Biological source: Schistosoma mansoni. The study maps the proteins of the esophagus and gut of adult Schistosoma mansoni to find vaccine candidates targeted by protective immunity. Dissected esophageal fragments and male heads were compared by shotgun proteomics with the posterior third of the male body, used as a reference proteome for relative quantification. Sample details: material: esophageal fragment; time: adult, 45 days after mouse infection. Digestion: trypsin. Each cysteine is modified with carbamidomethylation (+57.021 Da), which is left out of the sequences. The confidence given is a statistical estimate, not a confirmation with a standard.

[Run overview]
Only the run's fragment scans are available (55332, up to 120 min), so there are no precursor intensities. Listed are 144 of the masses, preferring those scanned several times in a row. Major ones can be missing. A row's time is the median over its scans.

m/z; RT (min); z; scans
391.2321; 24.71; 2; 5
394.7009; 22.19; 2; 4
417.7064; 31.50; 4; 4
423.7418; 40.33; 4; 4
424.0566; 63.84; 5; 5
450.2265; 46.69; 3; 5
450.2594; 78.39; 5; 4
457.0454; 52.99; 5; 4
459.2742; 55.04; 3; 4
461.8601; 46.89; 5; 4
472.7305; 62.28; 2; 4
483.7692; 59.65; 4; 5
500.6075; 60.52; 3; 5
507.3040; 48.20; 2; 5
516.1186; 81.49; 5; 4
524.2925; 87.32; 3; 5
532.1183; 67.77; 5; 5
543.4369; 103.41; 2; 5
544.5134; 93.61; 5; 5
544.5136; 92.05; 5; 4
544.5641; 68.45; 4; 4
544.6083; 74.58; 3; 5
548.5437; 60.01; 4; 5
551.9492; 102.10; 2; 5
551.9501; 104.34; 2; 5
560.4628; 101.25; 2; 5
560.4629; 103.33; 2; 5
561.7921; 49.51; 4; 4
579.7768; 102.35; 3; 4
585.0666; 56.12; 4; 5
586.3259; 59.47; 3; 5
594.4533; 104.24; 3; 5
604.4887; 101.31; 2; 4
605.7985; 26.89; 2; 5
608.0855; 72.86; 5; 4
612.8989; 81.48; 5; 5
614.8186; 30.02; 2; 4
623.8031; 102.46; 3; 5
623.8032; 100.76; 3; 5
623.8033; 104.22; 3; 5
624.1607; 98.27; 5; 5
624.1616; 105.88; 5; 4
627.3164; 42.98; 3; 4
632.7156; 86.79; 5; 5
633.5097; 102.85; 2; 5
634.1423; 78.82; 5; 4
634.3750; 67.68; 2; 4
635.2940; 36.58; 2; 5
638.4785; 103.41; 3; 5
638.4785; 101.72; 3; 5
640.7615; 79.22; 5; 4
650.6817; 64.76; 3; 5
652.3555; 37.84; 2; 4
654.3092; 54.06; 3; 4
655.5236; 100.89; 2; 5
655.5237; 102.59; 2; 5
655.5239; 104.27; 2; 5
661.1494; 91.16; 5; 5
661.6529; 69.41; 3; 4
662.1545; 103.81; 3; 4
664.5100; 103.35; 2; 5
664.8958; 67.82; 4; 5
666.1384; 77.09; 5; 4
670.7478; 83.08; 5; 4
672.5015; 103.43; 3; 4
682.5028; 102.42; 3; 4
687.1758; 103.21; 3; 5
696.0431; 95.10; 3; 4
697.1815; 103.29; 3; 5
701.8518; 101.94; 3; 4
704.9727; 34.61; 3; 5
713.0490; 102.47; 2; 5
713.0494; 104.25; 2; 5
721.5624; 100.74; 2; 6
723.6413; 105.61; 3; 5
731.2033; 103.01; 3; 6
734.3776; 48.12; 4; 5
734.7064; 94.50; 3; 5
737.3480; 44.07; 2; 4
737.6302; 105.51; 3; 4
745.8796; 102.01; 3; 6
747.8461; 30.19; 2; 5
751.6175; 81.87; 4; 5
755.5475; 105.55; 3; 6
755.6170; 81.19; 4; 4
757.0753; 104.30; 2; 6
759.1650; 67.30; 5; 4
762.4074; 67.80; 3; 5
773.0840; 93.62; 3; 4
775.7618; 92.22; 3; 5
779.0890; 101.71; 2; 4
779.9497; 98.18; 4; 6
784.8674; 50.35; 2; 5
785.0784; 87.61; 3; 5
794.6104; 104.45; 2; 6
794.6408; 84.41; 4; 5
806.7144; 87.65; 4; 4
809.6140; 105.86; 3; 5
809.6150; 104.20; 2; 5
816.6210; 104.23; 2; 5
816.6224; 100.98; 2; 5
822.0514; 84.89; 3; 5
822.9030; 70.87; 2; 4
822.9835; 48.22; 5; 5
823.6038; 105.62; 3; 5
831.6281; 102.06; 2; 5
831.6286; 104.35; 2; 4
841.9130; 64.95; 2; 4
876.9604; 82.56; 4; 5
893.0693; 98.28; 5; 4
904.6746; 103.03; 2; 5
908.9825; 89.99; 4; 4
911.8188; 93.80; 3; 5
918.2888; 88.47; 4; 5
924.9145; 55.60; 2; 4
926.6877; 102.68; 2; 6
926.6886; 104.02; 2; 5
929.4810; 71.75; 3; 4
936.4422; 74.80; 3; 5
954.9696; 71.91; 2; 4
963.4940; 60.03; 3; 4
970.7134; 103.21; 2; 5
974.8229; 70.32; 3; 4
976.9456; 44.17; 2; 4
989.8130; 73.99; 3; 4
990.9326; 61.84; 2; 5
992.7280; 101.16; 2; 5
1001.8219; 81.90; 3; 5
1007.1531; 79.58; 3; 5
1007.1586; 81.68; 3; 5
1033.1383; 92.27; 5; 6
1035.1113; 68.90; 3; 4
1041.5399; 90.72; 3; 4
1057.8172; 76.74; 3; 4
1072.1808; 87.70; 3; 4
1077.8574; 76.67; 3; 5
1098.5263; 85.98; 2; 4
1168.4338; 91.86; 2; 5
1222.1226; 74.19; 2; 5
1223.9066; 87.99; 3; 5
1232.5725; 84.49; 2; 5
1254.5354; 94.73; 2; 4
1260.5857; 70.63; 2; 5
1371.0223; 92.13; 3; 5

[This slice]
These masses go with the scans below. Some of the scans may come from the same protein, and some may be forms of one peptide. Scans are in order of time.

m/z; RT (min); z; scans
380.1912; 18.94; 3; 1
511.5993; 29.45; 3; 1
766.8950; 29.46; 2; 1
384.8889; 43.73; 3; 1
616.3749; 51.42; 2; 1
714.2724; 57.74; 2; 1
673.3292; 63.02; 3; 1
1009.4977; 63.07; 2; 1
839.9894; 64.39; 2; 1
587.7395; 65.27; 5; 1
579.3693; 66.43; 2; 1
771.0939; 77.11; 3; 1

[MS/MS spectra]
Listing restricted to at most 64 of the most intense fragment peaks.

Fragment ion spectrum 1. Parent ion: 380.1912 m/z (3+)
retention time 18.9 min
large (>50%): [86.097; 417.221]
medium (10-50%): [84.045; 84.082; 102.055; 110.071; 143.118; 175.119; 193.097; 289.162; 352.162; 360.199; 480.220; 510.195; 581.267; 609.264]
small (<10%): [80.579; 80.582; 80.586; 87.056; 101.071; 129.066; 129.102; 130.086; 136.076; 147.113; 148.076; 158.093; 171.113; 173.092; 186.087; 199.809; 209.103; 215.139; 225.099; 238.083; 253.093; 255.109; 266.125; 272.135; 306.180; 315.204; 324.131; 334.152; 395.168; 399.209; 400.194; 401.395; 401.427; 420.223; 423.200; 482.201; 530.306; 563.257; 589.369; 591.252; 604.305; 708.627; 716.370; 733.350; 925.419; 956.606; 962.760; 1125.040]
Potential peptides:
1. VDHAGELGANR, high, 99%
Protein: 5-demethoxyubiquinone hydroxylase, mitochondrial (G4VRU9)
Peak identities: [(84.045, "immonium E-H2O"), (86.097, "immonium L/I"), (87.056, "immonium N"), (101.071, "internal AG-CO"), (102.055, "immonium E"), (110.071, "immonium H"), (129.066, "internal AG"), (143.118, "internal LG-CO"), (158.093, "y1-NH3"), (171.113, "internal LG"), (175.119, "y1"), (186.087, "internal AN"), (209.103, "internal HA"), (225.099, "internal DH-CO"), (253.093, "internal DH"), (266.125, "internal HAG"), (272.135, "y2-NH3"), (289.162, "y2"), (324.131, "internal DHA"), (334.152, "b3-H2O"), (352.162, "b3"), (360.199, "y3"), (395.168, "internal HAGE"), (399.209, "y4-H2O"), (400.194, "y4-NH3"), (417.221, "y4"), (423.200, "b4"), (480.220, "b5"), (530.306, "y5"), (581.267, "a6"), (591.252, "b6-H2O"), (609.264, "b6"), (716.370, "y7")]

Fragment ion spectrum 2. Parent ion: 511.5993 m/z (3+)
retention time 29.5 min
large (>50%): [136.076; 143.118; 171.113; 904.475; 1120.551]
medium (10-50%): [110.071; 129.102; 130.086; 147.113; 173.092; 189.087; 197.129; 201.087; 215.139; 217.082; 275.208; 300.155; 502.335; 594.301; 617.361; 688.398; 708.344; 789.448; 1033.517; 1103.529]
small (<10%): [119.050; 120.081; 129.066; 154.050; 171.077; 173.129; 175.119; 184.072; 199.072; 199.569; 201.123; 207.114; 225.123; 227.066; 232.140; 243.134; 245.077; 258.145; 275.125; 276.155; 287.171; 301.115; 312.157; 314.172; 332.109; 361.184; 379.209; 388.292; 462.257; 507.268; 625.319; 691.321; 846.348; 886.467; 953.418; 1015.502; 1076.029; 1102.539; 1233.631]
Potential peptides:
1. VAEISEDTADNLKK, high, 99%
Protein: ADF-H domain-containing protein (A0A5K4FAN3)
Peak identities: [(129.102, "y1-H2O"), (130.086, "y1-NH3"), (143.118, "a2"), (147.113, "y1"), (171.113, "b2"), (173.092, "internal TA"), (173.129, "internal IS-CO"), (189.087, "internal SE-CO"), (199.072, "internal SE-H2O"), (201.087, "internal AE"), (201.123, "internal IS"), (215.139, "internal EI-CO"), (217.082, "internal SE"), (225.123, "internal EI-H2O"), (227.066, "internal ED-H2O"), (243.134, "internal EI"), (245.077, "internal ED"), (275.208, "y2"), (300.155, "b3"), (301.115, "internal ADN"), (314.172, "internal AEI"), (332.109, "internal SED"), (388.292, "y3"), (502.335, "y4"), (617.361, "y5"), (688.398, "y6"), (789.448, "y7"), (886.467, "y8-H2O"), (904.475, "y8"), (1015.502, "y9-H2O"), (1033.517, "y9"), (1102.539, "y10-H2O"), (1103.529, "y10-NH3"), (1120.551, "y10"), (1233.631, "y11")]

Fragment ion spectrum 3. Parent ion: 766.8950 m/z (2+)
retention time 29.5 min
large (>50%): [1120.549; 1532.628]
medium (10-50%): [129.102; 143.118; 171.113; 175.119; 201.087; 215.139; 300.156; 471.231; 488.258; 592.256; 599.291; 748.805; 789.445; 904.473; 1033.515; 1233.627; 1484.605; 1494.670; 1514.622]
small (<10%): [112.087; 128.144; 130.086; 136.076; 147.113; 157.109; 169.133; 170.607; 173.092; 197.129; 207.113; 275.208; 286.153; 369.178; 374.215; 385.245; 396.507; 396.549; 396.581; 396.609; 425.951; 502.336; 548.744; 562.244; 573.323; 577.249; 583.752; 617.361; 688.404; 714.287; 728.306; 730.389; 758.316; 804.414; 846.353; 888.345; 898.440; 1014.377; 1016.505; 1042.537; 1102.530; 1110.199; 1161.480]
Same neutral mass as scan 2, in a different charge state and at about the same time. Recurring here: scan 2's y4, y5, y6, y7, y8, y9, y10 and y11.
Potential peptides:
1. VAEISEDTADNLKK, high, 99%
Protein: ADF-H domain-containing protein (A0A5K4FAN3)
Peak identities: [(129.102, "y1-H2O"), (130.086, "y1-NH3"), (143.118, "a2"), (147.113, "y1"), (171.113, "b2"), (173.092, "internal TA"), (201.087, "internal AE"), (275.208, "y2"), (300.156, "b3"), (502.336, "y4"), (617.361, "y5"), (688.404, "y6"), (789.445, "y7"), (904.473, "y8"), (1033.515, "y9"), (1102.530, "y10-H2O"), (1120.549, "y10"), (1233.627, "y11")]

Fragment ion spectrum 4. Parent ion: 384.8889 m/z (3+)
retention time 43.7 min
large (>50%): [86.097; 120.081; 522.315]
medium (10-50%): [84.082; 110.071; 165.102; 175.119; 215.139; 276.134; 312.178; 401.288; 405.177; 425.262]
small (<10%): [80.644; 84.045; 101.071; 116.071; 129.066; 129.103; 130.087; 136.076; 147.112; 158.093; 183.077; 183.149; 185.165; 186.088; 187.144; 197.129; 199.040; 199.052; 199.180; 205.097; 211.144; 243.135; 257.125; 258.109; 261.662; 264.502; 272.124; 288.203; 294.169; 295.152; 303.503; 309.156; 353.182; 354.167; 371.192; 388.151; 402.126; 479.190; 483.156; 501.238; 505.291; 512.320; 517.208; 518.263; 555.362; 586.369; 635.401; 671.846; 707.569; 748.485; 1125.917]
Potential peptides:
1. FQELIPIHR, high, 99%
Protein: 5-demethoxyubiquinone hydroxylase, mitochondrial (G4VRU9)
Peak identities: [(84.045, "immonium E-H2O"), (86.097, "immonium L/I"), (101.071, "immonium Q"), (110.071, "immonium H"), (120.081, "immonium F"), (158.093, "y1-NH3"), (175.119, "y1"), (183.149, "internal IP-CO"), (211.144, "internal IP"), (215.139, "internal EL-CO"), (243.135, "internal EL"), (258.109, "internal QE"), (261.662, "y4²⁺"), (276.134, "b2"), (294.169, "y2-H2O"), (295.152, "y2-NH3"), (312.178, "y2"), (353.182, "internal QEL-H2O"), (371.192, "internal QEL"), (388.151, "b3-NH3"), (405.177, "b3"), (425.262, "y3"), (501.238, "b4-NH3"), (505.291, "y4-NH3"), (518.263, "b4"), (522.315, "y4"), (635.401, "y5"), (748.485, "y6")]

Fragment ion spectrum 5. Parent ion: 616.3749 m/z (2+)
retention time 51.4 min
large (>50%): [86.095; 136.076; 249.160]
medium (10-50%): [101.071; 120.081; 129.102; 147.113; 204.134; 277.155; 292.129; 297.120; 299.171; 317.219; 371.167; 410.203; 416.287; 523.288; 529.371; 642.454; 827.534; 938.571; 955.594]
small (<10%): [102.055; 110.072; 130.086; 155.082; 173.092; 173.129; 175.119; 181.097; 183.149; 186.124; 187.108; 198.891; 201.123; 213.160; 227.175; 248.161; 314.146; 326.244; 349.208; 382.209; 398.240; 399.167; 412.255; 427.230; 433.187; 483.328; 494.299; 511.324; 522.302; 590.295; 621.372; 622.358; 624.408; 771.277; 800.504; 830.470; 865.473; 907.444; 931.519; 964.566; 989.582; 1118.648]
Potential peptides:
1. IYQGQLIVLGK, high, 99%
Protein: 5-demethoxyubiquinone hydroxylase, mitochondrial (G4VRU9)
Peak identities: [(86.095, "immonium L/I"), (101.071, "immonium Q"), (129.102, "y1-H2O"), (130.086, "y1-NH3"), (136.076, "immonium Y"), (147.113, "y1"), (186.124, "y2-H2O"), (187.108, "y2-NH3"), (204.134, "y2"), (213.160, "internal IV"), (227.175, "internal LI"), (249.160, "a2"), (277.155, "b2"), (292.129, "internal YQ"), (299.171, "internal GQL"), (314.146, "internal QGQ"), (317.219, "y3"), (326.244, "internal LIV"), (412.255, "internal GQLI"), (416.287, "y4"), (427.230, "internal QGQL"), (529.371, "y5"), (590.295, "b5"), (642.454, "y6"), (827.534, "y8"), (938.571, "y9-NH3"), (955.594, "y9"), (1118.648, "y10")]

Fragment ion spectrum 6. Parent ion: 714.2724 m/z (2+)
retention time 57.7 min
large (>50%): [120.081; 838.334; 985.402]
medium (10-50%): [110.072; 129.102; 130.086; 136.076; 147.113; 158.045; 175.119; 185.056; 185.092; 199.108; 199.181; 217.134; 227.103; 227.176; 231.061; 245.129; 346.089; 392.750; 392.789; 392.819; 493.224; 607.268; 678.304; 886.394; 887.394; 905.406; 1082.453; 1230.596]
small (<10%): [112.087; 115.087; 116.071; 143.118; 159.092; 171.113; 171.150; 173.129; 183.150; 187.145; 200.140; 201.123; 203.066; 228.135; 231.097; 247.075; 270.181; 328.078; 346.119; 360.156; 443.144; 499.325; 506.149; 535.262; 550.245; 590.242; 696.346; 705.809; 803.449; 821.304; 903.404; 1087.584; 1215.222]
Potential peptides: unassigned

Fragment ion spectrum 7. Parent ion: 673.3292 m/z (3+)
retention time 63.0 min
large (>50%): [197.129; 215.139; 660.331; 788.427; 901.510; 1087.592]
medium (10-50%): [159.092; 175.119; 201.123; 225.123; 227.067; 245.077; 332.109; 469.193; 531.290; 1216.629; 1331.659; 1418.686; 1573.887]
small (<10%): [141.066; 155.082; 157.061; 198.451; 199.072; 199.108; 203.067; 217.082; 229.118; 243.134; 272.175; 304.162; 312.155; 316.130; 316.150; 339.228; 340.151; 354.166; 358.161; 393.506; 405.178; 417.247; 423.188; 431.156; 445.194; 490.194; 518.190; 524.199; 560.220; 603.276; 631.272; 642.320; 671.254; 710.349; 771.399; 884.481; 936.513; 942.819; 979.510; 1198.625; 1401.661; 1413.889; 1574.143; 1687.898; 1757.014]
Potential peptides:
1. ELEDLSDEWLKENLER, high, 99%
Protein: ADF-H domain-containing protein (A0A5K4FAN3)
Peak identities: [(159.092, "immonium W"), (175.119, "y1"), (201.123, "internal LS"), (203.067, "internal SD"), (215.139, "a2"), (217.082, "internal ED-CO"), (225.123, "b2-H2O"), (227.067, "internal ED-H2O"), (229.118, "internal DL"), (243.134, "b2"), (245.077, "internal ED"), (304.162, "y2"), (316.130, "internal EW"), (316.150, "internal DLS"), (332.109, "internal SDE"), (340.151, "internal LED-H2O"), (354.166, "b3-H2O"), (358.161, "internal LED"), (417.247, "y3"), (431.156, "internal DEW"), (445.194, "internal EDLS"), (469.193, "b4-H2O"), (518.190, "internal SDEW"), (531.290, "y4"), (642.320, "y5-H2O"), (660.331, "y5"), (771.399, "y6-NH3"), (788.427, "y6"), (884.481, "y7-NH3"), (901.510, "y7"), (1087.592, "y8"), (1198.625, "y9-H2O"), (1216.629, "y9"), (1331.659, "y10"), (1401.661, "y11-NH3"), (1418.686, "y11")]

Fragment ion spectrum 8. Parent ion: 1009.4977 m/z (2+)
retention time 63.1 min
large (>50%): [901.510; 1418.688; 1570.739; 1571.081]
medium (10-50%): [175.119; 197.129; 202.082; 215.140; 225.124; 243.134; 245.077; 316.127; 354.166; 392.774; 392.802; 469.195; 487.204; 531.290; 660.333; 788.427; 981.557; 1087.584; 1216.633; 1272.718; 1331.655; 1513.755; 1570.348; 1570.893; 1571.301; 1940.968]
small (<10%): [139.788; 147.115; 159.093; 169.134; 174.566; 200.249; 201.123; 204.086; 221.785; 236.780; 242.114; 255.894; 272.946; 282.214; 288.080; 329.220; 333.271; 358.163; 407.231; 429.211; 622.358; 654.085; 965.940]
Same neutral mass as scan 7, at another charge and at about the same time. Recurring here: scan 7's y4, y5, y6, y7, y8, y9, y10 and y11.
Potential peptides:
1. ELEDLSDEWLKENLER, fairly high, 90%
Protein: ADF-H domain-containing protein (A0A5K4FAN3)
Peak identities: [(159.093, "immonium W"), (175.119, "y1"), (201.123, "internal LS"), (215.140, "a2"), (225.124, "b2-H2O"), (243.134, "b2"), (245.077, "internal ED"), (316.127, "internal EW"), (354.166, "b3-H2O"), (358.163, "internal LED"), (429.211, "internal EWL"), (469.195, "b4-H2O"), (487.204, "b4"), (531.290, "y4"), (660.333, "y5"), (788.427, "y6"), (901.510, "y7"), (1087.584, "y8"), (1216.633, "y9"), (1331.655, "y10"), (1418.688, "y11"), (1513.755, "y12-H2O")]

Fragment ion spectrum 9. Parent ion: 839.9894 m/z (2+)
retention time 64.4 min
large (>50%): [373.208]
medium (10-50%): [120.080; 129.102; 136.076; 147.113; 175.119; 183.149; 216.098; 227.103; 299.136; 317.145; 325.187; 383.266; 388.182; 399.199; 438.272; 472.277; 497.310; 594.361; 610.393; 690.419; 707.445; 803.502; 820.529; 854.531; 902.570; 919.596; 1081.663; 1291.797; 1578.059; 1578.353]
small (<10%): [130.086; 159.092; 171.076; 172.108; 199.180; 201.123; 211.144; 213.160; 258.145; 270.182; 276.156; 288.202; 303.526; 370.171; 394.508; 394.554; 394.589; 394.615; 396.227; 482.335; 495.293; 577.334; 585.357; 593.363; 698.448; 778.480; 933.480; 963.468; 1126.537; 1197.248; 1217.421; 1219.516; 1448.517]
Potential peptides: not identified

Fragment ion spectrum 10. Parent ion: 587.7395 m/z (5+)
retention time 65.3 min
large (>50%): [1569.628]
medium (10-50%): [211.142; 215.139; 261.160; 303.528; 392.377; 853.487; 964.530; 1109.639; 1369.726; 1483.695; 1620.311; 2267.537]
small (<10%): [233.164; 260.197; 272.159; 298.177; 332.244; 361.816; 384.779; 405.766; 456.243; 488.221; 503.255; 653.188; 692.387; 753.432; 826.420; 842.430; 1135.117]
Potential peptides:
1. TIGQVCRIQFLLSPLVKQHNQLTIK, fairly high, 90%
Protein: Uncharacterized protein (c15790_g1_i1, A0A146MG53)
Peak identities: [(215.139, "b2"), (260.197, "y2"), (272.159, "b3"), (298.177, "internal LSP"), (456.243, "b8-NH3²⁺"), (753.432, "y13²⁺"), (853.487, "y7"), (964.530, "y8-NH3"), (1109.639, "y9")]

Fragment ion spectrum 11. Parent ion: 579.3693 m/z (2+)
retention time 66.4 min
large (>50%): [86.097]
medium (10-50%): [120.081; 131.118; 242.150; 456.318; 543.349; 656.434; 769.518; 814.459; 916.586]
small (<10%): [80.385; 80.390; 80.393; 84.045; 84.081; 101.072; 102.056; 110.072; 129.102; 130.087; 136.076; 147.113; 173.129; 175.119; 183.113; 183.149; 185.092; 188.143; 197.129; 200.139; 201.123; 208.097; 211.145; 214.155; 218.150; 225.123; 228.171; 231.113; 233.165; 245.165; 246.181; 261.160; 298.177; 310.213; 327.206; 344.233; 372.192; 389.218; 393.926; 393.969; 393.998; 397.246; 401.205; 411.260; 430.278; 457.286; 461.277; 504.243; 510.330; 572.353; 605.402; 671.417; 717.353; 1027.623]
Potential peptides:
1. IQFLLSPLVK, high, 99%
Protein: Uncharacterized protein (c15790_g1_i1, A0A146MG53)
Peak identities: [(84.045, "immonium Q-NH3"), (84.081, "immonium K-NH3"), (86.097, "immonium L/I"), (101.072, "immonium Q"), (120.081, "immonium F"), (129.102, "y1-H2O"), (130.087, "y1-NH3"), (147.113, "y1"), (173.129, "internal LS-CO"), (183.113, "internal LS-H2O"), (183.149, "internal PL-CO"), (185.092, "internal SP"), (201.123, "internal LS"), (211.145, "internal PL"), (214.155, "a2"), (225.123, "b2-NH3"), (228.171, "y2-H2O"), (233.165, "internal FL-CO"), (242.150, "b2"), (246.181, "y2"), (261.160, "internal FL"), (298.177, "internal LSP"), (310.213, "internal PLV"), (372.192, "b3-NH3"), (389.218, "b3"), (397.246, "internal SPLV"), (411.260, "internal LLSP"), (456.318, "y4"), (461.277, "internal FLLS"), (543.349, "y5"), (656.434, "y6"), (769.518, "y7"), (916.586, "y8"), (1027.623, "y9-NH3")]

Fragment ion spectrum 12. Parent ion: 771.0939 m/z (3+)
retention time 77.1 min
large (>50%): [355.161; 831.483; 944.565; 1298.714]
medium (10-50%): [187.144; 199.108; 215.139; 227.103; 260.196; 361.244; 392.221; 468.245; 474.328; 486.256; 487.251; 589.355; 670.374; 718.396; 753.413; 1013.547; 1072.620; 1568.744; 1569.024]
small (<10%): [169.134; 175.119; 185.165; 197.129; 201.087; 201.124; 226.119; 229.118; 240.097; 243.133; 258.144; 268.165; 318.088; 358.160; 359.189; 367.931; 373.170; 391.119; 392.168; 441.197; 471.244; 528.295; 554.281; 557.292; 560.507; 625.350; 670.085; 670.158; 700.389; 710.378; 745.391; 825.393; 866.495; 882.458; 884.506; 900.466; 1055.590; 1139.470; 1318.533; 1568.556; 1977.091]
Potential peptides:
1. IDKEALTIEPEQILEDITLK, high, 99%
Protein: ADF-H domain-containing protein (A0A5K4FAN3)
Peak identities: [(187.144, "internal LT-CO"), (197.129, "internal LT-H2O"), (199.108, "internal EP-CO"), (201.087, "internal EA"), (201.124, "a2"), (215.139, "internal LT"), (227.103, "internal EP"), (229.118, "b2"), (243.133, "internal IE"), (258.144, "internal KE"), (260.196, "y2"), (355.161, "internal PEQ"), (358.160, "internal LED"), (361.244, "y3"), (373.170, "internal DKE"), (468.245, "b4-H2O"), (471.244, "internal ILED"), (474.328, "y4"), (486.256, "b4"), (557.292, "b5"), (589.355, "y5"), (670.374, "b6"), (700.389, "y6-H2O"), (718.396, "y6"), (753.413, "b7-H2O"), (831.483, "y7"), (866.495, "b8-H2O"), (884.506, "b8"), (944.565, "y8"), (1013.547, "b9"), (1055.590, "y9-NH3"), (1072.620, "y9"), (1298.714, "y11")]

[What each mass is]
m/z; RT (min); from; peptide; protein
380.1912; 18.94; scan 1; VDHAGELGANR; 5-demethoxyubiquinone hydroxylase, mitochondrial (G4VRU9)
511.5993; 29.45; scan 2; VAEISEDTADNLKK; ADF-H domain-containing protein (A0A5K4FAN3)
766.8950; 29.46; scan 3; VAEISEDTADNLKK; ADF-H domain-containing protein (A0A5K4FAN3)
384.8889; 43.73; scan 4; FQELIPIHR; 5-demethoxyubiquinone hydroxylase, mitochondrial (G4VRU9)
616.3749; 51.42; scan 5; IYQGQLIVLGK; 5-demethoxyubiquinone hydroxylase, mitochondrial (G4VRU9)
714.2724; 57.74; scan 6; unlabelled; -
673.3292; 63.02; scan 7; ELEDLSDEWLKENLER; ADF-H domain-containing protein (A0A5K4FAN3)
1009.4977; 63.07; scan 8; ELEDLSDEWLKENLER; ADF-H domain-containing protein (A0A5K4FAN3)
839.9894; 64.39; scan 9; unlabelled; -
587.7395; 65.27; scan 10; TIGQVCRIQFLLSPLVKQHNQLTIK; Uncharacterized protein (A0A146MG53)
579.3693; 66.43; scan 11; IQFLLSPLVK; Uncharacterized protein (A0A146MG53)
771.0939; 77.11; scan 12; IDKEALTIEPEQILEDITLK; ADF-H domain-containing protein (A0A5K4FAN3)

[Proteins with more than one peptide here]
- Scans 1, 4 and 5: 3 peptides of 5-demethoxyubiquinone hydroxylase, mitochondrial (G4VRU9). These scans cover residues 19-40 and 61-69 of its 181 residues.
- Scans 2, 3, 7, 8 and 12: 3 peptides of ADF-H domain-containing protein (A0A5K4FAN3). These scans cover residues 6-19, 35-54 and 124-139 of its 141 residues.
- Scans 10 and 11: 2 peptides of Uncharacterized protein (c15790_g1_i1, A0A146MG53). These scans cover residues 106-130 of its 161 residues.